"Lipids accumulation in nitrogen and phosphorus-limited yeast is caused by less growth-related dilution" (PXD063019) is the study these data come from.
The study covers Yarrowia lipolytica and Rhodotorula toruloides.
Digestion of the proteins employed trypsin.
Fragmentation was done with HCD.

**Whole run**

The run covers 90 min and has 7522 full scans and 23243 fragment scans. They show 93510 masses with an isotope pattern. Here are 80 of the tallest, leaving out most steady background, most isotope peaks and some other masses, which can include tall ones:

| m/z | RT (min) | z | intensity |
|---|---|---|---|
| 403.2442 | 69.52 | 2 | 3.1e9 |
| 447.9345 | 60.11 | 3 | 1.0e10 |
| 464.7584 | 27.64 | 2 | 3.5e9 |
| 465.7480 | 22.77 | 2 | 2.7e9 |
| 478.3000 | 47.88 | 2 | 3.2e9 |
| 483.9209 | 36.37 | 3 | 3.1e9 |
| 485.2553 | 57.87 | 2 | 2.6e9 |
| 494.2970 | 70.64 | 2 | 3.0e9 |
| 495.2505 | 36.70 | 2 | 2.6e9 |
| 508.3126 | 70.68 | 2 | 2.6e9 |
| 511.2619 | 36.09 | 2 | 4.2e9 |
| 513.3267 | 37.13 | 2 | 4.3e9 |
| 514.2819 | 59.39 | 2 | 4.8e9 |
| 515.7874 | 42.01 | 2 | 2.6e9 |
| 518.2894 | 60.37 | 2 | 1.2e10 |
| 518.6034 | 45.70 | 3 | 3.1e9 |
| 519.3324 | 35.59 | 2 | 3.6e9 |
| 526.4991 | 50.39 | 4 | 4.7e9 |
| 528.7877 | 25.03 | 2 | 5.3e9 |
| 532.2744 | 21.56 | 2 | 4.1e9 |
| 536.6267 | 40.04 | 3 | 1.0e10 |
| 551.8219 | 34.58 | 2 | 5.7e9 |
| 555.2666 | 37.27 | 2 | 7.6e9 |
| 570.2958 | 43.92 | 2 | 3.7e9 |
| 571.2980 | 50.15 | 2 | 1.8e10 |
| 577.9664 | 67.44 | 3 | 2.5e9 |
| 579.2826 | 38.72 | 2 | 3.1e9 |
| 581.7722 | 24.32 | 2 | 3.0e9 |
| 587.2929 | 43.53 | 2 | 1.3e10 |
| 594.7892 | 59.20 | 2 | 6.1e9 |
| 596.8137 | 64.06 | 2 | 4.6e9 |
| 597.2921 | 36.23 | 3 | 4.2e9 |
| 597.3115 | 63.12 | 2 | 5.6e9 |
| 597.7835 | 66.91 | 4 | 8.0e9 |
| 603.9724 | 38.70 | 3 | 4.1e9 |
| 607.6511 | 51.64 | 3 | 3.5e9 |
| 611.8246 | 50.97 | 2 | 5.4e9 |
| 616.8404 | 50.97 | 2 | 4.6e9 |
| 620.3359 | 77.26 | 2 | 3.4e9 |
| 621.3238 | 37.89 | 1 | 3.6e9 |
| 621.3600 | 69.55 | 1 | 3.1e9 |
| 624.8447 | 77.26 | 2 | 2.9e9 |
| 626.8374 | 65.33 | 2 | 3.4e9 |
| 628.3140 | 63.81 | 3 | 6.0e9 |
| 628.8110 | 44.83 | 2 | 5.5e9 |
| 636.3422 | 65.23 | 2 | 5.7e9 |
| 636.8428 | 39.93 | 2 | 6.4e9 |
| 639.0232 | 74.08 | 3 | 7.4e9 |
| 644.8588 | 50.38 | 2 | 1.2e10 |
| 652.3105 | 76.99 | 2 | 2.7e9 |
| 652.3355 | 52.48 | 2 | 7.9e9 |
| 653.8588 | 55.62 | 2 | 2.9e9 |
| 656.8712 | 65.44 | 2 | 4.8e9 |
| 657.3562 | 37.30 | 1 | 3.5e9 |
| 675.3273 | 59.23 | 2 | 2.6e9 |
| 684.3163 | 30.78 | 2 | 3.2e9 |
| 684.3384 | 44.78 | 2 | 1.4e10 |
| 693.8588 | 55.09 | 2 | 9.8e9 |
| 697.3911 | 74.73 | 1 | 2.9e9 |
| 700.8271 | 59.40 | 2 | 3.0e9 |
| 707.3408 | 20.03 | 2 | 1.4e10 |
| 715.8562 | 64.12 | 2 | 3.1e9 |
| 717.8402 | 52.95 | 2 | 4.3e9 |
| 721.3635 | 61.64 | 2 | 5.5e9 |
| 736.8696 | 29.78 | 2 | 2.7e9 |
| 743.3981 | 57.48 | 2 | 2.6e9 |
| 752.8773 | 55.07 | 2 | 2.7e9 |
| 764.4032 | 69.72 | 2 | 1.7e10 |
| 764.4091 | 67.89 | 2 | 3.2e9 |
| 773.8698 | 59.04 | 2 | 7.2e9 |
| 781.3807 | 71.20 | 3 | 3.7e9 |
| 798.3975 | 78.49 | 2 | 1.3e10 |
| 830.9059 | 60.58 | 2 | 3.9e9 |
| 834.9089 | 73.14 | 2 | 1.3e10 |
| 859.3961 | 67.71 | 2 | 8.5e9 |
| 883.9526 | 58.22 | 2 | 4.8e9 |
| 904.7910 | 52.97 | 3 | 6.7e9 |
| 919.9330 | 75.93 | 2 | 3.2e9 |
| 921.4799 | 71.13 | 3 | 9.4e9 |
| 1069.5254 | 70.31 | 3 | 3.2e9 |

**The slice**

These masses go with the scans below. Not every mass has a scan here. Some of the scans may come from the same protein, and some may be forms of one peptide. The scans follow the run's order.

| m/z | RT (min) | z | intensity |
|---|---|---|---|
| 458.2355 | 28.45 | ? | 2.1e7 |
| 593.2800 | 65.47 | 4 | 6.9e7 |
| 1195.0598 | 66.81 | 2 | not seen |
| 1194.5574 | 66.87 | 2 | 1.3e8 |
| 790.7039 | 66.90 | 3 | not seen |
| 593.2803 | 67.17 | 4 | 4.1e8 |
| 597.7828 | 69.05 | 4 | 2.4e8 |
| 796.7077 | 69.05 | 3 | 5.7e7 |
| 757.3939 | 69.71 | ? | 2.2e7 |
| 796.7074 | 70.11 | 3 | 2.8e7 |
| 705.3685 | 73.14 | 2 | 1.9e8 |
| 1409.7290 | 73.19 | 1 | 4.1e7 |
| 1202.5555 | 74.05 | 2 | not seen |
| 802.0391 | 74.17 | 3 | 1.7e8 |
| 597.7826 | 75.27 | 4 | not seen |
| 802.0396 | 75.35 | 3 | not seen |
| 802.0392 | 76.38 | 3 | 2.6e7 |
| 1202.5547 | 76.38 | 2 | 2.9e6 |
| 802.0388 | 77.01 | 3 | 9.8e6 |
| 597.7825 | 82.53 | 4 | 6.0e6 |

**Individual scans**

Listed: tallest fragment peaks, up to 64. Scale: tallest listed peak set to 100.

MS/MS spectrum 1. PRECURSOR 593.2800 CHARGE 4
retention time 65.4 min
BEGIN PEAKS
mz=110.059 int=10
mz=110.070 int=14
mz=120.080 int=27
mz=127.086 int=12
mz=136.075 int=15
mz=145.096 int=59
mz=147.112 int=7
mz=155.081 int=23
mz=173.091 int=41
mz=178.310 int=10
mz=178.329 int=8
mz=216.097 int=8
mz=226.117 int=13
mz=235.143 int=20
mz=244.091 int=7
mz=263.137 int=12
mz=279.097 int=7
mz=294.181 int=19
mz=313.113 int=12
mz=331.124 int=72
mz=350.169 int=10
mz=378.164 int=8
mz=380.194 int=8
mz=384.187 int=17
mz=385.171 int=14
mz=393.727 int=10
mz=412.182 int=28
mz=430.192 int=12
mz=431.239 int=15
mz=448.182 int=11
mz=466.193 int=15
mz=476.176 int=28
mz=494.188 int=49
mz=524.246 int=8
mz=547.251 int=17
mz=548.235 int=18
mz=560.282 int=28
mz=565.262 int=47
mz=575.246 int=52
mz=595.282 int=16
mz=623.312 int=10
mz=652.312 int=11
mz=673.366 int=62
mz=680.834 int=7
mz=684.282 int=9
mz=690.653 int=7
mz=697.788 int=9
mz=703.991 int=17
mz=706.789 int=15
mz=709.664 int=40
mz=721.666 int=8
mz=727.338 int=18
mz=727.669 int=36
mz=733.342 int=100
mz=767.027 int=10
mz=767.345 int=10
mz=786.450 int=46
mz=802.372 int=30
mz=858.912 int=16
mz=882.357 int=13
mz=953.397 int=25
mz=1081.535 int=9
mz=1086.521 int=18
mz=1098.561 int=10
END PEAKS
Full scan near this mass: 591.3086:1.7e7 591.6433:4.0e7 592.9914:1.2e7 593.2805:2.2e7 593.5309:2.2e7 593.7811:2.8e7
Sequence: ATAGDTHLGGEDFDNT(-18.01)LLEHFK, 50%; or ATAGDTHLGGEDFD(-18.01)NTLLEHFK, 35%
The site of the modification is ambiguous.
Source protein: non-chaperonin molecular chaperone ATPase (FGENESH: predicted gene_9.267, A0A0K3CKS4)
Matched peaks, taking the likeliest candidate:
| m/z | ion |
|---|---|
| 110.070 | Imm-H |
| 120.080 | Imm-F |
| 145.096 | a2 |
| 147.112 | y1 |
| 155.081 | b2-H2O |
| 173.091 | b2 |
| 226.117 | b3-H2O |
| 244.091 | internal AGD |
| 294.181 | y2 |
| 313.113 | internal DNT(-18.01) |
| 380.194 | internal LEH |
| 384.187 | b8²⁺ |
| 393.727 | y6²⁺ |
| 431.239 | y3 |
| 560.282 | y4 |
| 623.312 | y10²⁺ |
| 652.312 | y17³⁺ |
| 673.366 | y5 |
| 680.834 | y11²⁺ |
| 690.653 | y18³⁺ |
| 709.664 | y19³⁺ |
| 733.342 | y20³⁺ |
| 767.027 | y21³⁺ |
| 786.450 | y6 |
| 802.372 | y14²⁺ |
| 858.912 | y15²⁺ |
| 1081.535 | y9-NH3 |
| 1098.561 | y9 |

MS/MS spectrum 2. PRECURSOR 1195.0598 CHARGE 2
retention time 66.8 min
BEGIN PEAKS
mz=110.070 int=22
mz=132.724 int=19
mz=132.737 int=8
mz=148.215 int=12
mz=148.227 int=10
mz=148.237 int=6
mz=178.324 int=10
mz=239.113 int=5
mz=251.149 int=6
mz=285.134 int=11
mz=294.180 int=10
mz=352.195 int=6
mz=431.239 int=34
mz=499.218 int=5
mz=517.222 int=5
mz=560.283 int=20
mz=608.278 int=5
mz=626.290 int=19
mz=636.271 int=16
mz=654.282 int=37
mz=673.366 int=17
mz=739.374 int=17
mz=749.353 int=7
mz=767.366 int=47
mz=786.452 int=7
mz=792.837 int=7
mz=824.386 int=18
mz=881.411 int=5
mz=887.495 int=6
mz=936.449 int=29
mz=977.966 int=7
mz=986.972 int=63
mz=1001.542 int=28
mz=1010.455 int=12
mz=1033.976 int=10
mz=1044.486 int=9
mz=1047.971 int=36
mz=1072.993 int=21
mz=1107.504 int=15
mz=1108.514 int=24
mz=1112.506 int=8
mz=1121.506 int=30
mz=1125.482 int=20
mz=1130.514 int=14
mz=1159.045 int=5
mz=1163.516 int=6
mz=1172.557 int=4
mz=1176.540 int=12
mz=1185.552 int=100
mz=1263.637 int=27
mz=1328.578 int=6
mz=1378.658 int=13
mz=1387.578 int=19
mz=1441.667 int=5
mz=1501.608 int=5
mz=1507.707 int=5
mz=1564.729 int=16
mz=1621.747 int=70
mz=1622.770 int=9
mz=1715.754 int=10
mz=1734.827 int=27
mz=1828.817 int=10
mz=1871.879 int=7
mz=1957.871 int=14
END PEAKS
Sequence: ATAGDTHLGGEDFDNTLLEHFK isolated at M+1, 99%
Source protein: non-chaperonin molecular chaperone ATPase (FGENESH: predicted gene_9.267, A0A0K3CKS4)
Matched peaks:
| m/z | ion |
|---|---|
| 110.070 | Imm-H |
| 239.113 | internal TH |
| 251.149 | internal HL |
| 285.134 | internal HF |
| 294.180 | y2 |
| 352.195 | internal THL |
| 431.239 | y3 |
| 499.218 | b6-H2O |
| 517.222 | b6 |
| 560.283 | y4 |
| 626.290 | a7 |
| 636.271 | b7-H2O |
| 654.282 | b7 |
| 673.366 | y5 |
| 739.374 | a8 |
| 749.353 | b8-H2O |
| 767.366 | b8 |
| 786.452 | y6 |
| 792.837 | b16-H2O²⁺ |
| 824.386 | b9 |
| 881.411 | b10 |
| 887.495 | y7 |
| 936.449 | y16²⁺ |
| 977.966 | y17-H2O²⁺ |
| 986.972 | y17²⁺ |
| 1001.542 | y8 |
| 1010.455 | b11 |
| 1044.486 | y18²⁺ |
| 1047.971 | b20²⁺ |
| 1072.993 | y19²⁺ |
| 1108.514 | y20²⁺ |
| 1112.506 | b21-H2O²⁺ |
| 1121.506 | b21²⁺ |
| 1125.482 | b12 |
| 1159.045 | y21²⁺ |
| 1185.552 | precursor-H2O²⁺ |
| 1263.637 | y10 |
| 1378.658 | y11 |
| 1387.578 | b14 |
| 1501.608 | b15 |
| 1507.707 | y12 |
| 1564.729 | y13 |
| 1621.747 | y14 |
| 1715.754 | b17 |
| 1734.827 | y15 |
| 1828.817 | b18 |
| 1871.879 | y16 |
| 1957.871 | b19 |

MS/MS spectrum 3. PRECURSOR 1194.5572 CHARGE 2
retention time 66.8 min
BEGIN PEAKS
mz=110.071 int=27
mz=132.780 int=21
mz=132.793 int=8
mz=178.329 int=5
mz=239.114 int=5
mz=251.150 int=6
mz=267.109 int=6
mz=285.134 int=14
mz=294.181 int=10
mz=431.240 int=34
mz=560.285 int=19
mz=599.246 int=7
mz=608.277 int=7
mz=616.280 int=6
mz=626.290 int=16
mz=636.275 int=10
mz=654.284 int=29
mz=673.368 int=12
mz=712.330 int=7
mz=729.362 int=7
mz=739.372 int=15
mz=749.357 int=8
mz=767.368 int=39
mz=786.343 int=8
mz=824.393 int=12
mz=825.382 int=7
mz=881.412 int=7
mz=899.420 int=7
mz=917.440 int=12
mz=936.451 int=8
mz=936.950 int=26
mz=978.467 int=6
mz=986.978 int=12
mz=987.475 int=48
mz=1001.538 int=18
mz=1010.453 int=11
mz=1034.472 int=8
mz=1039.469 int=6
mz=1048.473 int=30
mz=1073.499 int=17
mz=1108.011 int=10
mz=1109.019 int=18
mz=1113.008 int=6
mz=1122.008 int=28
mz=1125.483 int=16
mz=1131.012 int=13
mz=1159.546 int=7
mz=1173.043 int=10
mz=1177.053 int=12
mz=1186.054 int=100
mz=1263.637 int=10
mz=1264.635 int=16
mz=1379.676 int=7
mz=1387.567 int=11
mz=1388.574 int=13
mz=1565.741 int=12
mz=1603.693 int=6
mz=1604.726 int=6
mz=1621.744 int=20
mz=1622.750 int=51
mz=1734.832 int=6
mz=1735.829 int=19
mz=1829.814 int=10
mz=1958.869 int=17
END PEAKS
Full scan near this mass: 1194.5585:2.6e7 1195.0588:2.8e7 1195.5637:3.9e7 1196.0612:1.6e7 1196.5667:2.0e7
Sequence: ATAGDTHLGGEDFDNTLLEHFK, 99%
Source protein: non-chaperonin molecular chaperone ATPase (FGENESH: predicted gene_9.267, A0A0K3CKS4)
Matched peaks:
| m/z | ion |
|---|---|
| 110.071 | Imm-H |
| 239.114 | internal TH |
| 251.150 | internal HL |
| 267.109 | internal EH |
| 285.134 | internal HF |
| 294.181 | y2 |
| 431.240 | y3 |
| 560.285 | y4 |
| 626.290 | a7 |
| 636.275 | b7-H2O |
| 654.284 | b7 |
| 673.368 | y5 |
| 739.372 | a8 |
| 749.357 | b8-H2O |
| 767.368 | b8 |
| 824.393 | b9 |
| 881.412 | b10 |
| 936.451 | y16²⁺ |
| 978.467 | y17-NH3²⁺ |
| 986.978 | y17²⁺ |
| 1001.538 | y8 |
| 1010.453 | b11 |
| 1039.469 | b20-NH3²⁺ |
| 1125.483 | b12 |
| 1186.054 | precursor-NH3²⁺ |
| 1263.637 | y10 |
| 1387.567 | b14 |
| 1388.574 | b14+i |
| 1604.726 | y14-NH3 |
| 1621.744 | y14 |
| 1734.832 | y15 |

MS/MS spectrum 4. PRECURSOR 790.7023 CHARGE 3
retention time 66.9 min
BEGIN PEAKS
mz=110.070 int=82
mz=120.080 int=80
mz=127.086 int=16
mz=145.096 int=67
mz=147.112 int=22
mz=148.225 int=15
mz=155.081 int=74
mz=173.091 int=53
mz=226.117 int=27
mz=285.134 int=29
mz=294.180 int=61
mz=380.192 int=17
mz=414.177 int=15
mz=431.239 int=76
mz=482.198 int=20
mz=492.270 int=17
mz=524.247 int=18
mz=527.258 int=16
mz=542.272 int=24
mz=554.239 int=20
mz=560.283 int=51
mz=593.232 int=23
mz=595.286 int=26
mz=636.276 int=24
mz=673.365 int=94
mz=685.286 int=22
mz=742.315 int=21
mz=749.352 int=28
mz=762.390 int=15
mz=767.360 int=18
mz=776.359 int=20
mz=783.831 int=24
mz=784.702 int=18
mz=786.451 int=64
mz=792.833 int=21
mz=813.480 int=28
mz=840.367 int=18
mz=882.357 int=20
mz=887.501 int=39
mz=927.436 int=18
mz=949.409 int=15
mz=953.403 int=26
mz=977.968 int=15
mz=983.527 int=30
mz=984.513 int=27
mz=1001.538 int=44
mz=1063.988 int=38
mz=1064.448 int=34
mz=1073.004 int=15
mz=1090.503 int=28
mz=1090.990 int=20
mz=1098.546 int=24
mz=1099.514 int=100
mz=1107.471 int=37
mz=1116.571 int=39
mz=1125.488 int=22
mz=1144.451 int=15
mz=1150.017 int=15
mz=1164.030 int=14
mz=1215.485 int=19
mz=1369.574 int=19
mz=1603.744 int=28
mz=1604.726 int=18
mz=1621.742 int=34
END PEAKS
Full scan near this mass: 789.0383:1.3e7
Sequence: ATAGDT(-18.01)HLGGEDFDNTLLEHFK, 40%; or ATAGDTHLGGED(-18.01)FDNTLLEHFK, 25%; or ATAGDTHLGGE(-18.01)DFDNTLLEHFK, 15%
The site of the modification is ambiguous.
Source protein: non-chaperonin molecular chaperone ATPase (FGENESH: predicted gene_9.267, A0A0K3CKS4), if the peptide is right
Matched peaks, taking the likeliest candidate:
| m/z | ion |
|---|---|
| 110.070 | Imm-H |
| 120.080 | Imm-F |
| 145.096 | a2 |
| 147.112 | y1 |
| 155.081 | b2-H2O |
| 173.091 | b2 |
| 226.117 | b3-H2O |
| 285.134 | internal HF |
| 294.180 | y2 |
| 380.192 | internal LEH |
| 414.177 | internal EHF |
| 431.239 | y3 |
| 492.270 | y8-H2O²⁺ |
| 527.258 | internal LEHF |
| 542.272 | y4-H2O |
| 554.239 | b12²⁺ |
| 560.283 | y4 |
| 636.276 | b7 |
| 673.365 | y5 |
| 685.286 | b14²⁺ |
| 742.315 | b15²⁺ |
| 749.352 | b8 |
| 783.831 | b16-H2O²⁺ |
| 784.702 | precursor-H2O³⁺ |
| 786.451 | y6 |
| 792.833 | b16²⁺ |
| 840.367 | b17-H2O²⁺ |
| 887.501 | y7 |
| 927.436 | y16-H2O²⁺ |
| 977.968 | y17²⁺ |
| 983.527 | y8-H2O |
| 984.513 | y8-NH3 |
| 1001.538 | y8 |
| 1063.988 | y19²⁺ |
| 1090.503 | y20-H2O²⁺ |
| 1090.990 | y20-NH3²⁺ |
| 1098.546 | y9-H2O |
| 1099.514 | y20²⁺ |
| 1107.471 | b12 |
| 1116.571 | y9 |
| 1150.017 | y21²⁺ |
| 1369.574 | b14 |
| 1603.744 | y14-H2O |
| 1604.726 | y14-NH3 |
| 1621.742 | y14 |

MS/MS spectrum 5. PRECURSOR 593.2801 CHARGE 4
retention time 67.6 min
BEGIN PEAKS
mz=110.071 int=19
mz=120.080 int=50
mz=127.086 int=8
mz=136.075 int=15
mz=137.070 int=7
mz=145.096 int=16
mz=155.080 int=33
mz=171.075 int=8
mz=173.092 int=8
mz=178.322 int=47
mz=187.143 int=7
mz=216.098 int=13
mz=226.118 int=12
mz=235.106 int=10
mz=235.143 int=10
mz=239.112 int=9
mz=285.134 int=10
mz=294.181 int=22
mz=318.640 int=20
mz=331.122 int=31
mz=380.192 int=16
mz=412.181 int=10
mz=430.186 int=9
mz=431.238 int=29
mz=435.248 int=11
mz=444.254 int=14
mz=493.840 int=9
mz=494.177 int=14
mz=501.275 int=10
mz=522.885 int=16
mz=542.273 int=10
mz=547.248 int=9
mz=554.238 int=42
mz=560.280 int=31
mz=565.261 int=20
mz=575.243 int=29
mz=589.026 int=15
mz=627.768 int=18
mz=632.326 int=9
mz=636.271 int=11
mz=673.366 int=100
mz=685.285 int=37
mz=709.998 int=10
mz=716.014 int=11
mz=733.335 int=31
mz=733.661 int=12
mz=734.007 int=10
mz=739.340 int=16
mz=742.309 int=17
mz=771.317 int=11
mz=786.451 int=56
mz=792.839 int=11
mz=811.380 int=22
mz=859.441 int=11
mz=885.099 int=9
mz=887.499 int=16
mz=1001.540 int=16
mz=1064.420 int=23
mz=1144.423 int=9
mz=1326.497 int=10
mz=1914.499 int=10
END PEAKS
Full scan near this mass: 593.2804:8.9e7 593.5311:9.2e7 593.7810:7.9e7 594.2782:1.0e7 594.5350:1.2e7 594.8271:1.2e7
Sequence: ATAGDT(-18.01)HLGGEDFDNTLLEHFK, 35%; or ATAGD(-18.01)THLGGEDFDNTLLEHFK, 30%; or AT(-18.01)AGDTHLGGEDFDNTLLEHFK, 20%
The site of the modification is ambiguous.
Source protein: non-chaperonin molecular chaperone ATPase (FGENESH: predicted gene_9.267, A0A0K3CKS4)
Matched peaks, taking the likeliest candidate:
| m/z | ion |
|---|---|
| 110.071 | Imm-H |
| 120.080 | Imm-F |
| 145.096 | a2 |
| 155.080 | b2-H2O |
| 173.092 | b2 |
| 216.098 | internal NT |
| 226.118 | b3-H2O |
| 285.134 | internal HF |
| 294.181 | y2 |
| 318.640 | b7²⁺ |
| 331.122 | internal DNT |
| 380.192 | internal LEH |
| 431.238 | y3 |
| 435.248 | y7-H2O²⁺ |
| 444.254 | y7²⁺ |
| 501.275 | y8²⁺ |
| 542.273 | y4-H2O |
| 554.238 | b12²⁺ |
| 560.280 | y4 |
| 589.026 | precursor-NH3⁴⁺ |
| 627.768 | b13²⁺ |
| 632.326 | y10²⁺ |
| 636.271 | b7 |
| 673.366 | y5 |
| 685.285 | b14²⁺ |
| 733.335 | y20³⁺ |
| 742.309 | b15²⁺ |
| 786.451 | y6 |
| 792.839 | b16²⁺ |
| 811.380 | y14²⁺ |
| 887.499 | y7 |
| 1001.540 | y8 |

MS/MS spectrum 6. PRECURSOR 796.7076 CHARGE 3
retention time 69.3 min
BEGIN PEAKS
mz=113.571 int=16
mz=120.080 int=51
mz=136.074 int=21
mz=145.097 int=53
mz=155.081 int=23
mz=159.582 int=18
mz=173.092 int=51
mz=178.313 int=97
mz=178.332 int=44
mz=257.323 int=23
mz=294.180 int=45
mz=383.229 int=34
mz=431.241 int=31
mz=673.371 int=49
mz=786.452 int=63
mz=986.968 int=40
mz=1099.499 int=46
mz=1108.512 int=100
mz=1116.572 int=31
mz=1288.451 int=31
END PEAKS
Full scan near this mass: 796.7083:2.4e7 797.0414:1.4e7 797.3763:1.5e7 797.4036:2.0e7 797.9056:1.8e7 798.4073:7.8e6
Same neutral mass as scan 3, at another charge, but 2 min later. Shared peaks include that scan's y2, y3, y5 and y17²⁺.
Sequence: ATAGDTHLGGEDFDNTLLEHFK, 90%
Source protein: non-chaperonin molecular chaperone ATPase (FGENESH: predicted gene_9.267, A0A0K3CKS4)
Matched peaks:
| m/z | ion |
|---|---|
| 120.080 | Imm-F |
| 145.097 | a2 |
| 155.081 | b2-H2O |
| 173.092 | b2 |
| 294.180 | y2 |
| 431.241 | y3 |
| 673.371 | y5 |
| 786.452 | y6 |
| 986.968 | y17²⁺ |
| 1099.499 | y20-H2O²⁺ |
| 1108.512 | y20²⁺ |
| 1116.572 | y9 |

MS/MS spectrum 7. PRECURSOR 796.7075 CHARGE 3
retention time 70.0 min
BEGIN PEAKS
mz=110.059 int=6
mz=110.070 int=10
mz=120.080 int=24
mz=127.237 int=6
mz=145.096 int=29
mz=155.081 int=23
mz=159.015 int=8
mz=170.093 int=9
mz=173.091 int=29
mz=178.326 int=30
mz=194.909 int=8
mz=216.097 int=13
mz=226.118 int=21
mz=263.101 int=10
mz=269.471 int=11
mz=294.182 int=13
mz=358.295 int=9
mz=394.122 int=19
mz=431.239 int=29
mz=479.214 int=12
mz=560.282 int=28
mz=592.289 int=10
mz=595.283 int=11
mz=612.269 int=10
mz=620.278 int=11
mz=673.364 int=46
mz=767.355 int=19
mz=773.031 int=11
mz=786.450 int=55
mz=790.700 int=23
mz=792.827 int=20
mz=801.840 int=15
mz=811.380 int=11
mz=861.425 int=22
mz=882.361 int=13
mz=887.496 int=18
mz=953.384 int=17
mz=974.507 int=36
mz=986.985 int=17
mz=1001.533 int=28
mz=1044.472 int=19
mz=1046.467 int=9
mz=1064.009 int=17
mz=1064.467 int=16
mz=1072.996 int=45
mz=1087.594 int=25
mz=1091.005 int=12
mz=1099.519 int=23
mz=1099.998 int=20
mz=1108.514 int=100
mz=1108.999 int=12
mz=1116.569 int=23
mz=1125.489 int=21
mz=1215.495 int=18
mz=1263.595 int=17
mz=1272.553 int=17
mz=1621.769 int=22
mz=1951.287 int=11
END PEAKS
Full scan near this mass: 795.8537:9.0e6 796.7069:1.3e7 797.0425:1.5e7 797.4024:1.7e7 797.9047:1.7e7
Same precursor as scan 6. Recurring here: that scan's b2, y2, y3, y5, y6, y9, y17²⁺ and y20²⁺.
Sequence: ATAGDTHLGGEDFDNTLLEHFK, 99%
Source protein: non-chaperonin molecular chaperone ATPase (FGENESH: predicted gene_9.267, A0A0K3CKS4)
Matched peaks:
| m/z | ion |
|---|---|
| 110.070 | Imm-H |
| 120.080 | Imm-F |
| 145.096 | a2 |
| 155.081 | b2-H2O |
| 173.091 | b2 |
| 216.097 | internal NT |
| 226.118 | b3-H2O |
| 263.101 | internal DF |
| 294.182 | y2 |
| 431.239 | y3 |
| 560.282 | y4 |
| 673.364 | y5 |
| 767.355 | b8 |
| 773.031 | y21³⁺ |
| 786.450 | y6 |
| 790.700 | precursor-H2O³⁺ |
| 792.827 | b16-H2O²⁺ |
| 801.840 | b16²⁺ |
| 811.380 | y14²⁺ |
| 887.496 | y7 |
| 986.985 | y17²⁺ |
| 1001.533 | y8 |
| 1044.472 | y18²⁺ |
| 1064.009 | y19-H2O²⁺ |
| 1064.467 | y19-NH3²⁺ |
| 1072.996 | y19²⁺ |
| 1099.519 | y20-H2O²⁺ |
| 1099.998 | y20-NH3²⁺ |
| 1108.514 | y20²⁺ |
| 1116.569 | y9 |
| 1125.489 | b12 |
| 1272.553 | b13 |
| 1621.769 | y14 |

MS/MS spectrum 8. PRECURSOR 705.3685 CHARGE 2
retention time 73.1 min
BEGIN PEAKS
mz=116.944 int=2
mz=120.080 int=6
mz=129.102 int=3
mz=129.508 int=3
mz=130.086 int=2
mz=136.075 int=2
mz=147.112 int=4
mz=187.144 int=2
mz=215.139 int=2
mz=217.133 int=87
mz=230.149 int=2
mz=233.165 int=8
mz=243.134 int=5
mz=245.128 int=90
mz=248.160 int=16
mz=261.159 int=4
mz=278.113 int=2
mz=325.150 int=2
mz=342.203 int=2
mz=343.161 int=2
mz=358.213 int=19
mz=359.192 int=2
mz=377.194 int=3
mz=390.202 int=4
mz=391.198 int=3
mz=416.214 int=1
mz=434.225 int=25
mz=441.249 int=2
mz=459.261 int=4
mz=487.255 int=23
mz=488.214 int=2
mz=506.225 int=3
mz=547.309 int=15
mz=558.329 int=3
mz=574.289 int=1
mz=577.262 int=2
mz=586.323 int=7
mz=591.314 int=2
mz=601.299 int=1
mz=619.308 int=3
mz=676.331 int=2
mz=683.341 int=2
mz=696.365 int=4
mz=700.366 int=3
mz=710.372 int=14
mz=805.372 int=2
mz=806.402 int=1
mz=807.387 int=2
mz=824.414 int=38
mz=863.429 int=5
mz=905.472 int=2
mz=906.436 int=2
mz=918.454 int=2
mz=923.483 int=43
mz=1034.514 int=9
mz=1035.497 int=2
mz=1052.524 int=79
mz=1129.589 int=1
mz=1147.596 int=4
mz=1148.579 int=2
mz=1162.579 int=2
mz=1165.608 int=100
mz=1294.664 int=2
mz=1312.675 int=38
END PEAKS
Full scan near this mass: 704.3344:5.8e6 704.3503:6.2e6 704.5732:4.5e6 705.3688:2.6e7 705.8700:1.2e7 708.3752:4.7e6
Sequence: PFIEVNYLGETK, 99%
Source protein: non-chaperonin molecular chaperone ATPase (FGENESH: predicted gene_9.267, A0A0K3CKS4)
Matched peaks:
| m/z | ion |
|---|---|
| 120.080 | Imm-F |
| 129.102 | y1-H2O |
| 130.086 | y1-NH3 |
| 136.075 | Imm-Y |
| 147.112 | y1 |
| 215.139 | internal IE-CO |
| 217.133 | a2 |
| 230.149 | y2-H2O |
| 233.165 | internal FI-CO |
| 243.134 | internal IE |
| 245.128 | b2 |
| 248.160 | y2 |
| 261.159 | internal FI |
| 278.113 | internal NY |
| 325.150 | internal EVN-H2O |
| 342.203 | internal IEV |
| 343.161 | internal EVN |
| 358.213 | b3 |
| 359.192 | y3-H2O |
| 390.202 | internal FIE |
| 391.198 | internal NYL |
| 416.214 | y4-H2O |
| 434.225 | y4 |
| 459.261 | a4 |
| 487.255 | b4 |
| 506.225 | internal EVNY |
| 547.309 | y5 |
| 558.329 | a5 |
| 586.323 | b5 |
| 683.341 | b6-NH3 |
| 696.365 | precursor-H2O²⁺ |
| 700.366 | b6 |
| 710.372 | y6 |
| 806.402 | y7-H2O |
| 807.387 | y7-NH3 |
| 824.414 | y7 |
| 863.429 | b7 |
| 905.472 | y8-H2O |
| 923.483 | y8 |
| 1034.514 | y9-H2O |
| 1035.497 | y9-NH3 |
| 1052.524 | y9 |
| 1147.596 | y10-H2O |
| 1148.579 | y10-NH3 |
| 1162.579 | b10 |
| 1165.608 | y10 |
| 1294.664 | y11-H2O |
| 1312.675 | y11 |

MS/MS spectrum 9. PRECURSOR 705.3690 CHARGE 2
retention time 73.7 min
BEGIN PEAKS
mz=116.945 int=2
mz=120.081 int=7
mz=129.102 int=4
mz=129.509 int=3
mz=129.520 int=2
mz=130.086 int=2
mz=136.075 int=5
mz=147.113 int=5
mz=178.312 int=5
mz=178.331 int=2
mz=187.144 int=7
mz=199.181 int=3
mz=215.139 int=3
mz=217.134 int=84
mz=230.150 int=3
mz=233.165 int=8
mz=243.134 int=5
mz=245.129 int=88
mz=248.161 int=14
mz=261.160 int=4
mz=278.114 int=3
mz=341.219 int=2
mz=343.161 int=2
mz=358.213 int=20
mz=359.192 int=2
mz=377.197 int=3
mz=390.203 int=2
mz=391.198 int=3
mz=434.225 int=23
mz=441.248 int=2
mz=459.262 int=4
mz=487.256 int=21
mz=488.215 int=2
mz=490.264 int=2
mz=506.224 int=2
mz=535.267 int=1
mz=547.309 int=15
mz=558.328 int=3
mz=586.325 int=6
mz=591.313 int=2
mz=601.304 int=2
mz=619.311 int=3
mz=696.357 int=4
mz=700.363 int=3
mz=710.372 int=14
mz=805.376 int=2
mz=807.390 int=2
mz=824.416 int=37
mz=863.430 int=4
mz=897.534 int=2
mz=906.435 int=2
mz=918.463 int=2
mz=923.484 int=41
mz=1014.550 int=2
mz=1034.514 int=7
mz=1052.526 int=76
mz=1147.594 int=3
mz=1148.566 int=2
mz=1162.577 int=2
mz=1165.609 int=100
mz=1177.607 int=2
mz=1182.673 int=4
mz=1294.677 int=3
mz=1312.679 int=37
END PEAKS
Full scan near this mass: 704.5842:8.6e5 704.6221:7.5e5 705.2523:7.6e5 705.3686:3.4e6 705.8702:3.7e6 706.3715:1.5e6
Same precursor as scan 8. Shared peaks include scan 8's y4, y5, y6, y7, y8, y9, y10 and y11.
Sequence: PFIEVNYLGETK, 99%
Source protein: non-chaperonin molecular chaperone ATPase (FGENESH: predicted gene_9.267, A0A0K3CKS4)
Matched peaks:
| m/z | ion |
|---|---|
| 120.081 | Imm-F |
| 129.102 | y1-H2O |
| 130.086 | y1-NH3 |
| 136.075 | Imm-Y |
| 147.113 | y1 |
| 215.139 | internal IE-CO |
| 217.134 | a2 |
| 230.150 | y2-H2O |
| 233.165 | internal FI-CO |
| 243.134 | internal IE |
| 245.129 | b2 |
| 248.161 | y2 |
| 261.160 | internal FI |
| 278.114 | internal NY |
| 343.161 | internal EVN |
| 358.213 | b3 |
| 359.192 | y3-H2O |
| 390.203 | internal FIE |
| 391.198 | internal NYL |
| 434.225 | y4 |
| 459.262 | a4 |
| 487.256 | b4 |
| 490.264 | internal VNYL |
| 506.224 | internal EVNY |
| 547.309 | y5 |
| 558.328 | a5 |
| 586.325 | b5 |
| 700.363 | b6 |
| 710.372 | y6 |
| 807.390 | y7-NH3 |
| 824.416 | y7 |
| 863.430 | b7 |
| 923.484 | y8 |
| 1034.514 | y9-H2O |
| 1052.526 | y9 |
| 1147.594 | y10-H2O |
| 1162.577 | b10 |
| 1165.609 | y10 |
| 1294.677 | y11-H2O |
| 1312.679 | y11 |

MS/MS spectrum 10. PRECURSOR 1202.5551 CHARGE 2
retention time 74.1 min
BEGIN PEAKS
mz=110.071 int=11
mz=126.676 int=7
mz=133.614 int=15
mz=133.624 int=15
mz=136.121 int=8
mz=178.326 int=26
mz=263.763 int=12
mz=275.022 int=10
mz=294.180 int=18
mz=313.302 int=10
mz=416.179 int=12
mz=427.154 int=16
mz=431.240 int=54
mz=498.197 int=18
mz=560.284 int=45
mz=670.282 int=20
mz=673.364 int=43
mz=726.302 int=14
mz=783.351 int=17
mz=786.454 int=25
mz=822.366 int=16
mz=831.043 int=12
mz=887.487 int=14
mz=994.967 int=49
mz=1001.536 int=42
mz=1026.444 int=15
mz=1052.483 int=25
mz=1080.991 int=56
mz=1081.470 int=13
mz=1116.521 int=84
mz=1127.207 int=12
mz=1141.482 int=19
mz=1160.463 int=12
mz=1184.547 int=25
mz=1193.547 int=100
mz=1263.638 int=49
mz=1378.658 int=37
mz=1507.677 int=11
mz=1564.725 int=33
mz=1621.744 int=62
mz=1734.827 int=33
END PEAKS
Against scan 6, the neutral mass is about 15.99 Da heavier. Shared peaks include scan 6's y2, y3, y5 and y6. Moved by the same mass, divided by the ion's charge: scan 6's y17²⁺ to 994.967, y20²⁺ to 1116.521.
Sequence: ATAGDTH(+15.99)LGGEDFDNTLLEHFK, 75%
Source protein: non-chaperonin molecular chaperone ATPase (FGENESH: predicted gene_9.267, A0A0K3CKS4), if the peptide is right
Matched peaks:
| m/z | ion |
|---|---|
| 110.071 | Imm-H |
| 294.180 | y2 |
| 416.179 | b5 |
| 427.154 | internal GDTH(+15.99) |
| 431.240 | y3 |
| 560.284 | y4 |
| 670.282 | b7 |
| 673.364 | y5 |
| 783.351 | b8 |
| 786.454 | y6 |
| 822.366 | b9-H2O |
| 887.487 | y7 |
| 994.967 | y17²⁺ |
| 1001.536 | y8 |
| 1026.444 | b11 |
| 1052.483 | y18²⁺ |
| 1080.991 | y19²⁺ |
| 1116.521 | y20²⁺ |
| 1141.482 | b12 |
| 1193.547 | precursor-H2O²⁺ |
| 1263.638 | y10 |
| 1378.658 | y11 |
| 1564.725 | y13 |
| 1621.744 | y14 |
| 1734.827 | y15 |

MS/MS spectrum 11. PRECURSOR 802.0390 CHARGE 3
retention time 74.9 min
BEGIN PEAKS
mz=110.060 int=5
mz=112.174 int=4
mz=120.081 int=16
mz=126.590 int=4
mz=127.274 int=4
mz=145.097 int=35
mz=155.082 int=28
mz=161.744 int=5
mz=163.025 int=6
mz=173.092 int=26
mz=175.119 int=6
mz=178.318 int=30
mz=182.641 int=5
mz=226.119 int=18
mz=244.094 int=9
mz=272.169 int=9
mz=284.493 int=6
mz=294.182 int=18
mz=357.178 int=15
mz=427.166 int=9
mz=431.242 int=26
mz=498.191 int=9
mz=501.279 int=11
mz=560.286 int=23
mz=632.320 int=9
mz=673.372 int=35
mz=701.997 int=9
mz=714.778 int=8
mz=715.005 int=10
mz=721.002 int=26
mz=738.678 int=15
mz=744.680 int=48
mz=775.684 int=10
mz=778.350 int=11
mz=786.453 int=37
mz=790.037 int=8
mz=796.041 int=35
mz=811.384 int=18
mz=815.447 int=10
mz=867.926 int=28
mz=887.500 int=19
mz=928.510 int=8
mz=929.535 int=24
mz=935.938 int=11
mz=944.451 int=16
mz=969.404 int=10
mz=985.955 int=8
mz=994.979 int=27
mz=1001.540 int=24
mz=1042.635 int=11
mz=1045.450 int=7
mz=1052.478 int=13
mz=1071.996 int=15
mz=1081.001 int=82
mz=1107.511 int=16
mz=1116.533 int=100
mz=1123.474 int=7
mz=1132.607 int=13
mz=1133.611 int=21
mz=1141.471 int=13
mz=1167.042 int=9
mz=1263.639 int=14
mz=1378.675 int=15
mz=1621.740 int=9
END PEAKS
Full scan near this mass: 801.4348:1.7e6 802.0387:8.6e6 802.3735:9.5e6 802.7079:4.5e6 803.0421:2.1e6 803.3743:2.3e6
Compared with scan 6, this peptide measures about 15.99 Da heavier. Shared peaks include that scan's b2, y2, y3, y5 and y6. Shifted by that mass, divided by the ion's charge: scan 6's y17²⁺ to 994.979, y20²⁺ to 1116.533.
Sequence: ATAGDTH(+15.99)LGGEDFDNTLLEHFK, 90%
Source protein: non-chaperonin molecular chaperone ATPase (FGENESH: predicted gene_9.267, A0A0K3CKS4)
Matched peaks:
| m/z | ion |
|---|---|
| 120.081 | Imm-F |
| 145.097 | a2 |
| 155.082 | b2-H2O |
| 173.092 | b2 |
| 226.119 | b3-H2O |
| 244.094 | internal AGD |
| 294.182 | y2 |
| 357.178 | internal LGGE |
| 431.242 | y3 |
| 501.279 | y8²⁺ |
| 560.286 | y4 |
| 632.320 | y10²⁺ |
| 673.372 | y5 |
| 721.002 | y19³⁺ |
| 744.680 | y20³⁺ |
| 786.453 | y6 |
| 796.041 | precursor-H2O³⁺ |
| 811.384 | y14²⁺ |
| 867.926 | y15²⁺ |
| 887.500 | y7 |
| 935.938 | y16-NH3²⁺ |
| 944.451 | y16²⁺ |
| 985.955 | y17-H2O²⁺ |
| 994.979 | y17²⁺ |
| 1001.540 | y8 |
| 1052.478 | y18²⁺ |
| 1071.996 | y19-H2O²⁺ |
| 1081.001 | y19²⁺ |
| 1107.511 | y20-H2O²⁺ |
| 1116.533 | y20²⁺ |
| 1123.474 | b12-H2O |
| 1141.471 | b12 |
| 1167.042 | y21²⁺ |
| 1263.639 | y10 |
| 1378.675 | y11 |
| 1621.740 | y14 |

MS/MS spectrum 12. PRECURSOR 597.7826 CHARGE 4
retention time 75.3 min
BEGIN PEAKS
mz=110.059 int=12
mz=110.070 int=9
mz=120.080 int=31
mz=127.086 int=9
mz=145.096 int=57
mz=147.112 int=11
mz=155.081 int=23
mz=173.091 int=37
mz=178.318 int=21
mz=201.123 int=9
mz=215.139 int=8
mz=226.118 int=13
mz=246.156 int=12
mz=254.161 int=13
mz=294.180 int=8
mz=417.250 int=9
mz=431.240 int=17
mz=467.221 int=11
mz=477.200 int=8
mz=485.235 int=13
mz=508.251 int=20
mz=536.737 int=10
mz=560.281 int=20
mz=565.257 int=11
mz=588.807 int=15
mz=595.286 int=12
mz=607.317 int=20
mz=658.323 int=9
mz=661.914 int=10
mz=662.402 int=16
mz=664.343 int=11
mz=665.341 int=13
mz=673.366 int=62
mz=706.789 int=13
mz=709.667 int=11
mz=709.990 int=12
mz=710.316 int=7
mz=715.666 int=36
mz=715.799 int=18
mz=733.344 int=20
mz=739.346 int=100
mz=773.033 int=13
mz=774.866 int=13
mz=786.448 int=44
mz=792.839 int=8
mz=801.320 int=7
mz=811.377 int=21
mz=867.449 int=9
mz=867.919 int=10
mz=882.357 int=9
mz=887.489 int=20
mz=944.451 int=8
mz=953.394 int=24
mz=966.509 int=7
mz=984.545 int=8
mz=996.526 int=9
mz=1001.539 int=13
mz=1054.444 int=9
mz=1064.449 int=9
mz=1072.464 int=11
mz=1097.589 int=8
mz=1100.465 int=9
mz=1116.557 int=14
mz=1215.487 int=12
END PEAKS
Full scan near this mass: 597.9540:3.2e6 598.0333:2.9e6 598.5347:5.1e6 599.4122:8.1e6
Same neutral mass as scan 6, in a different charge state, but 6 min later. Shared peaks include scan 6's b2, y2, y3, y5, y6 and y9.
Sequence: ATAGDTHLGGEDFDNTLLEHFK, 99%
Source protein: non-chaperonin molecular chaperone ATPase (FGENESH: predicted gene_9.267, A0A0K3CKS4)
Matched peaks:
| m/z | ion |
|---|---|
| 110.070 | Imm-H |
| 120.080 | Imm-F |
| 145.096 | a2 |
| 147.112 | y1 |
| 155.081 | b2-H2O |
| 173.091 | b2 |
| 215.139 | internal TL |
| 226.118 | b3-H2O |
| 294.180 | y2 |
| 431.240 | y3 |
| 467.221 | internal DTHL |
| 560.281 | y4 |
| 658.323 | y17³⁺ |
| 673.366 | y5 |
| 715.666 | y19³⁺ |
| 739.346 | y20³⁺ |
| 773.033 | y21³⁺ |
| 786.448 | y6 |
| 811.377 | y14²⁺ |
| 867.919 | y15²⁺ |
| 887.489 | y7 |
| 1001.539 | y8 |
| 1116.557 | y9 |

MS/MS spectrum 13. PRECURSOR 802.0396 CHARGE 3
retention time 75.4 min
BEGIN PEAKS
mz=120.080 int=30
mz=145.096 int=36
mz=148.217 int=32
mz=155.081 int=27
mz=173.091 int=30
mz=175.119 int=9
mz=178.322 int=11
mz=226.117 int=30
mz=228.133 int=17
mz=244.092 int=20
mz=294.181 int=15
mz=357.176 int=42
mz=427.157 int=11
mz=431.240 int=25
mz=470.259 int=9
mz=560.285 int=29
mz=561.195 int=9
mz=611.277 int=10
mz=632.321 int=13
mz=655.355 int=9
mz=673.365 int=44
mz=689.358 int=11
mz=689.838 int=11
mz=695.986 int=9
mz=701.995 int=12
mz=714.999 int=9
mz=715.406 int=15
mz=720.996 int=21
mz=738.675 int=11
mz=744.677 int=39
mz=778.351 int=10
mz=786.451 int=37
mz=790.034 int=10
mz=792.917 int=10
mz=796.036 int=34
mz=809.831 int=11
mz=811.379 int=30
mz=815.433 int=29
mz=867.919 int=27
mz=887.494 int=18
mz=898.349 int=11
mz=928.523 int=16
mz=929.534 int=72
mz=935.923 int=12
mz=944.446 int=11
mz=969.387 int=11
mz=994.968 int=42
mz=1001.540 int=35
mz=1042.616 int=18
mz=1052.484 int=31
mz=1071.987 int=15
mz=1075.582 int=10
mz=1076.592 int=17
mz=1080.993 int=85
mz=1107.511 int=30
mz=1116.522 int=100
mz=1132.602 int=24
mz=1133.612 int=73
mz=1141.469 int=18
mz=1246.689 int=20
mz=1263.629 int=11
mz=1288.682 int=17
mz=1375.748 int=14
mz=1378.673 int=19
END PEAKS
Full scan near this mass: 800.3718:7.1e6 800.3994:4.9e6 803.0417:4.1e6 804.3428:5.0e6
The same precursor as scan 11 and at about the same time. Shared peaks include scan 11's y15²⁺, y16²⁺, y17²⁺, y18²⁺, y19²⁺, y19³⁺, y20²⁺ and y20³⁺.
Sequence: ATAGDTH(+15.99)LGGEDFDNTLLEHFK, 90%
Source protein: non-chaperonin molecular chaperone ATPase (FGENESH: predicted gene_9.267, A0A0K3CKS4)
Matched peaks:
| m/z | ion |
|---|---|
| 120.080 | Imm-F |
| 145.096 | a2 |
| 155.081 | b2-H2O |
| 173.091 | b2 |
| 226.117 | b3-H2O |
| 228.133 | internal LGG |
| 244.092 | internal AGD |
| 294.181 | y2 |
| 357.176 | internal LGGE |
| 427.157 | internal GDTH(+15.99) |
| 431.240 | y3 |
| 560.285 | y4 |
| 632.321 | y10²⁺ |
| 655.355 | y5-H2O |
| 673.365 | y5 |
| 689.838 | y11²⁺ |
| 720.996 | y19³⁺ |
| 744.677 | y20³⁺ |
| 786.451 | y6 |
| 796.036 | precursor-H2O³⁺ |
| 809.831 | b16²⁺ |
| 811.379 | y14²⁺ |
| 867.919 | y15²⁺ |
| 887.494 | y7 |
| 935.923 | y16-NH3²⁺ |
| 944.446 | y16²⁺ |
| 994.968 | y17²⁺ |
| 1001.540 | y8 |
| 1052.484 | y18²⁺ |
| 1071.987 | y19-H2O²⁺ |
| 1080.993 | y19²⁺ |
| 1107.511 | y20-H2O²⁺ |
| 1116.522 | y20²⁺ |
| 1141.469 | b12 |
| 1263.629 | y10 |
| 1378.673 | y11 |

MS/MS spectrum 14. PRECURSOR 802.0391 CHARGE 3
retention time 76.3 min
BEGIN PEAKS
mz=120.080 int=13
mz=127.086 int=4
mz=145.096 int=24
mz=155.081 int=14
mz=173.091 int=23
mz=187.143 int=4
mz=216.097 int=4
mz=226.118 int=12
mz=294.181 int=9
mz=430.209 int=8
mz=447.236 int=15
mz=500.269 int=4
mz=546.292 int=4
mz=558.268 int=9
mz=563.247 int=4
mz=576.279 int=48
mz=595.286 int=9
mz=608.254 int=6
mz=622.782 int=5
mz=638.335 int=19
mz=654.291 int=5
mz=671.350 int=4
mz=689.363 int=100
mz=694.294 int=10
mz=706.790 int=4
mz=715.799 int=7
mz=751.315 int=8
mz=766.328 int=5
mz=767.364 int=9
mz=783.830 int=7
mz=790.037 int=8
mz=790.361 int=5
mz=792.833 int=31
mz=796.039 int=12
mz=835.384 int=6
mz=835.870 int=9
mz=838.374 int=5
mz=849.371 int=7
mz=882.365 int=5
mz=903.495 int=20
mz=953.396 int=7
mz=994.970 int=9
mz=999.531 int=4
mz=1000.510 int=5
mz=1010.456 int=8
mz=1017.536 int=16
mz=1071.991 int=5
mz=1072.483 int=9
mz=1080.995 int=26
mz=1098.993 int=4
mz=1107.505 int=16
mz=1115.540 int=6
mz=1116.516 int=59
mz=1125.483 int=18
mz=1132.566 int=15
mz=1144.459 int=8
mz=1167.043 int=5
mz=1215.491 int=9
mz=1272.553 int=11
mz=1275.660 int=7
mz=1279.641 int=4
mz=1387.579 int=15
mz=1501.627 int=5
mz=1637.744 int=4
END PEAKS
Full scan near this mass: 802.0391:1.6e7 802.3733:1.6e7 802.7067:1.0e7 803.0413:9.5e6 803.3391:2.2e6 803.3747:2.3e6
Same precursor as scan 11. A modification may sit on another residue here, which would move the fragments between the two sites. Shared peaks include that scan's b2, y2, y17²⁺, y19²⁺, y20²⁺ and y21²⁺.
Sequence: ATAGDTHLGGEDFDNTLLEH(+15.99)FK, 90%
Source protein: non-chaperonin molecular chaperone ATPase (FGENESH: predicted gene_9.267, A0A0K3CKS4)
Matched peaks:
| m/z | ion |
|---|---|
| 120.080 | Imm-F |
| 145.096 | a2 |
| 155.081 | b2-H2O |
| 173.091 | b2 |
| 216.097 | internal NT |
| 226.118 | b3-H2O |
| 294.181 | y2 |
| 430.209 | y3-NH3 |
| 447.236 | y3 |
| 500.269 | y8-H2O²⁺ |
| 558.268 | y4-H2O |
| 563.247 | b12²⁺ |
| 576.279 | y4 |
| 654.291 | b7 |
| 671.350 | y5-H2O |
| 689.363 | y5 |
| 694.294 | b14²⁺ |
| 751.315 | b15²⁺ |
| 767.364 | b8 |
| 792.833 | b16-H2O²⁺ |
| 796.039 | precursor-H2O³⁺ |
| 849.371 | b17-H2O²⁺ |
| 903.495 | y7 |
| 994.970 | y17²⁺ |
| 999.531 | y8-H2O |
| 1000.510 | y8-NH3 |
| 1010.456 | b11 |
| 1017.536 | y8 |
| 1071.991 | y19-H2O²⁺ |
| 1072.483 | y19-NH3²⁺ |
| 1080.995 | y19²⁺ |
| 1107.505 | y20-H2O²⁺ |
| 1115.540 | y9-NH3 |
| 1116.516 | y20²⁺ |
| 1125.483 | b12 |
| 1132.566 | y9 |
| 1167.043 | y21²⁺ |
| 1272.553 | b13 |
| 1279.641 | y10 |
| 1387.579 | b14 |
| 1501.627 | b15 |
| 1637.744 | y14 |

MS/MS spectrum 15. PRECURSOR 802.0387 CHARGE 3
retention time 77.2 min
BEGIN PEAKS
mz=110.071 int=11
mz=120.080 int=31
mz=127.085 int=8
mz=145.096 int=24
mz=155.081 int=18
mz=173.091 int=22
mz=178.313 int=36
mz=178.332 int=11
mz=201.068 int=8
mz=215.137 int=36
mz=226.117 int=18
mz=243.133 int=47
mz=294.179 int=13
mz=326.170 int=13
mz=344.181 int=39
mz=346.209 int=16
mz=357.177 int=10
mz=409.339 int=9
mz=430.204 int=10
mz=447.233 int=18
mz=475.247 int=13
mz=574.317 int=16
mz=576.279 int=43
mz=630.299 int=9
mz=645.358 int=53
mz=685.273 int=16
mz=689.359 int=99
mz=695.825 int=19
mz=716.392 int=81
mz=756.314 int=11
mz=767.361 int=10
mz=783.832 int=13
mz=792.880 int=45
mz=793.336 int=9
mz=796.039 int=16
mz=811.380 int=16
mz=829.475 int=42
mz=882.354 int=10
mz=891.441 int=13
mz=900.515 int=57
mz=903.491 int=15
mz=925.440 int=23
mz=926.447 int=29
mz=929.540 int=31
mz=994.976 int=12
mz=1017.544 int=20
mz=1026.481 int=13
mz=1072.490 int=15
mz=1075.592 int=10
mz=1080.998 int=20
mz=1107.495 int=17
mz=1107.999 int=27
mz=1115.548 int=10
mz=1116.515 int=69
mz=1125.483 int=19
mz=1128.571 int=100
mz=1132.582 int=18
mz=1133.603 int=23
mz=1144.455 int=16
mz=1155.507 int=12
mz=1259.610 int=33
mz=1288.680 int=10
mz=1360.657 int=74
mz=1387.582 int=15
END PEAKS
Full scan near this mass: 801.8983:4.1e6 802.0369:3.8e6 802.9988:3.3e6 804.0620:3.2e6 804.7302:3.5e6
Same precursor as scan 11, but 2 min later. A modification may sit on another residue here, which would move the fragments between the two sites. Shared peaks include that scan's b2, y2, y17²⁺, y19²⁺ and y20²⁺.
Sequence: ATAGDTHLGGEDFDNTLLEH(+15.99)FK, 90%
Source protein: non-chaperonin molecular chaperone ATPase (FGENESH: predicted gene_9.267, A0A0K3CKS4)
Matched peaks:
| m/z | ion |
|---|---|
| 110.071 | Imm-H |
| 120.080 | Imm-F |
| 145.096 | a2 |
| 155.081 | b2-H2O |
| 173.091 | b2 |
| 226.117 | b3-H2O |
| 294.179 | y2 |
| 357.177 | internal LGGE |
| 430.204 | y3-NH3 |
| 447.233 | y3 |
| 576.279 | y4 |
| 685.273 | b14-H2O²⁺ |
| 689.359 | y5 |
| 767.361 | b8 |
| 793.336 | b16-NH3²⁺ |
| 796.039 | precursor-H2O³⁺ |
| 903.491 | y7 |
| 994.976 | y17²⁺ |
| 1017.544 | y8 |
| 1072.490 | y19-NH3²⁺ |
| 1080.998 | y19²⁺ |
| 1107.495 | y20-H2O²⁺ |
| 1107.999 | y20-NH3²⁺ |
| 1115.548 | y9-NH3 |
| 1116.515 | y20²⁺ |
| 1125.483 | b12 |
| 1132.582 | y9 |
| 1387.582 | b14 |

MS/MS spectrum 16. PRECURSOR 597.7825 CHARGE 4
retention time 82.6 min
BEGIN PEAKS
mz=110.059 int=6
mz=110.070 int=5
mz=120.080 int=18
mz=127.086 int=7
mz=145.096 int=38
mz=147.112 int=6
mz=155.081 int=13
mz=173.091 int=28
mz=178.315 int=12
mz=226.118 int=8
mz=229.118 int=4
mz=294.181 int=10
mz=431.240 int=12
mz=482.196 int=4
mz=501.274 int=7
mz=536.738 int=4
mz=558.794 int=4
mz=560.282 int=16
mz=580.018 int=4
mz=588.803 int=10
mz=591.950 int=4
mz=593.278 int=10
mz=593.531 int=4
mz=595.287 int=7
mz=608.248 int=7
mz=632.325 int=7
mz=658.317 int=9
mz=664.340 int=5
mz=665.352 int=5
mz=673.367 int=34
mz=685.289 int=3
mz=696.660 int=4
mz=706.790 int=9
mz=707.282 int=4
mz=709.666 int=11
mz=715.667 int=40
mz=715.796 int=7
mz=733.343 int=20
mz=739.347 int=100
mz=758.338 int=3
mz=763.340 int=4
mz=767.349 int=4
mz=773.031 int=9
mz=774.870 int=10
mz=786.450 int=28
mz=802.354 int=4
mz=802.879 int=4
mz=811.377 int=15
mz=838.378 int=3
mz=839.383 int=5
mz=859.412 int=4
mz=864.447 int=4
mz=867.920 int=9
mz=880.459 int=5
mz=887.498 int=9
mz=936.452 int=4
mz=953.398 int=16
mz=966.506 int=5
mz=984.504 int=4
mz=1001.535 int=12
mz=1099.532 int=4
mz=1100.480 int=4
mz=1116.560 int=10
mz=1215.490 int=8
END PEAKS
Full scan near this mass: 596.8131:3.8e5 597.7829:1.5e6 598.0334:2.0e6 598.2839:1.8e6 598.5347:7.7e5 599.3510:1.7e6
The same neutral mass as scan 6, at another charge, but 13 min later. The peaks in common include that scan's b2, y2, y3, y5, y6 and y9.
Sequence: ATAGDTHLGGEDFDNTLLEHFK, 99%
Source protein: non-chaperonin molecular chaperone ATPase (FGENESH: predicted gene_9.267, A0A0K3CKS4)
Matched peaks:
| m/z | ion |
|---|---|
| 110.070 | Imm-H |
| 120.080 | Imm-F |
| 145.096 | a2 |
| 147.112 | y1 |
| 155.081 | b2-H2O |
| 173.091 | b2 |
| 226.118 | b3-H2O |
| 294.181 | y2 |
| 431.240 | y3 |
| 501.274 | y8²⁺ |
| 560.282 | y4 |
| 593.278 | precursor-H2O⁴⁺ |
| 593.531 | precursor-NH3⁴⁺ |
| 632.325 | y10²⁺ |
| 658.317 | y17³⁺ |
| 673.367 | y5 |
| 685.289 | b14-H2O²⁺ |
| 696.660 | y18³⁺ |
| 715.667 | y19³⁺ |
| 739.347 | y20³⁺ |
| 773.031 | y21³⁺ |
| 786.450 | y6 |
| 811.377 | y14²⁺ |
| 859.412 | y15-NH3²⁺ |
| 867.920 | y15²⁺ |
| 887.498 | y7 |
| 936.452 | y16²⁺ |
| 1001.535 | y8 |
| 1099.532 | y9-NH3 |
| 1116.560 | y9 |

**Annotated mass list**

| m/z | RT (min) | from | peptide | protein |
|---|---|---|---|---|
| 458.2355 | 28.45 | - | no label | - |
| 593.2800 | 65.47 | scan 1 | ATAGDTHLGGEDFDNT(-18.01)LLEHFK (site uncertain) | non-chaperonin molecular chaperone ATPase (A0A0K3CKS4) |
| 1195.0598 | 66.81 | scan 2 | ATAGDTHLGGEDFDNTLLEHFK isolated at M+1 | non-chaperonin molecular chaperone ATPase (A0A0K3CKS4) |
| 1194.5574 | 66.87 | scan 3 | ATAGDTHLGGEDFDNTLLEHFK | non-chaperonin molecular chaperone ATPase (A0A0K3CKS4) |
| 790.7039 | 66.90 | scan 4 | ATAGDT(-18.01)HLGGEDFDNTLLEHFK (only a guess) | non-chaperonin molecular chaperone ATPase (A0A0K3CKS4), if the peptide is right |
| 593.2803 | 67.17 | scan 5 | ATAGDT(-18.01)HLGGEDFDNTLLEHFK (site uncertain) | non-chaperonin molecular chaperone ATPase (A0A0K3CKS4) |
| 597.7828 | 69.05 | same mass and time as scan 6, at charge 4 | ATAGDTHLGGEDFDNTLLEHFK | non-chaperonin molecular chaperone ATPase (A0A0K3CKS4) |
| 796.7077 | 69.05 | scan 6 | ATAGDTHLGGEDFDNTLLEHFK | non-chaperonin molecular chaperone ATPase (A0A0K3CKS4) |
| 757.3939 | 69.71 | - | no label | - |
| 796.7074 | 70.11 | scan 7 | ATAGDTHLGGEDFDNTLLEHFK | non-chaperonin molecular chaperone ATPase (A0A0K3CKS4) |
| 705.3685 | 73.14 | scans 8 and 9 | PFIEVNYLGETK | non-chaperonin molecular chaperone ATPase (A0A0K3CKS4) |
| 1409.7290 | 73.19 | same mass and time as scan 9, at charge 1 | PFIEVNYLGETK | non-chaperonin molecular chaperone ATPase (A0A0K3CKS4) |
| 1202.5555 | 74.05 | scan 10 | ATAGDTH(+15.99)LGGEDFDNTLLEHFK (uncertain) | non-chaperonin molecular chaperone ATPase (A0A0K3CKS4), if the peptide is right |
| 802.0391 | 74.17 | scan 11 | ATAGDTH(+15.99)LGGEDFDNTLLEHFK | non-chaperonin molecular chaperone ATPase (A0A0K3CKS4) |
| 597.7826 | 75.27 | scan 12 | ATAGDTHLGGEDFDNTLLEHFK | non-chaperonin molecular chaperone ATPase (A0A0K3CKS4) |
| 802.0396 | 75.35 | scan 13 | ATAGDTH(+15.99)LGGEDFDNTLLEHFK | non-chaperonin molecular chaperone ATPase (A0A0K3CKS4) |
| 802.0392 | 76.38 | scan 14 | ATAGDTHLGGEDFDNTLLEH(+15.99)FK | non-chaperonin molecular chaperone ATPase (A0A0K3CKS4) |
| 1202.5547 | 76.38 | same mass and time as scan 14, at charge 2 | ATAGDTHLGGEDFDNTLLEH(+15.99)FK | non-chaperonin molecular chaperone ATPase (A0A0K3CKS4) |
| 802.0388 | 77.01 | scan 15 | ATAGDTHLGGEDFDNTLLEH(+15.99)FK | non-chaperonin molecular chaperone ATPase (A0A0K3CKS4) |
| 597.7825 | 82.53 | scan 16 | ATAGDTHLGGEDFDNTLLEHFK | non-chaperonin molecular chaperone ATPase (A0A0K3CKS4) |

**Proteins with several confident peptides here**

- Scans 1, 2, 3, 5, 6, 7, 8, 9, 11, 12, 13, 14, 15 and 16: 2 peptides of non-chaperonin molecular chaperone ATPase (FGENESH: predicted gene_9.267, A0A0K3CKS4). These scans cover residues 118-129 and 241-262 of its 629 residues. Scans 4 and 10 may belong here too.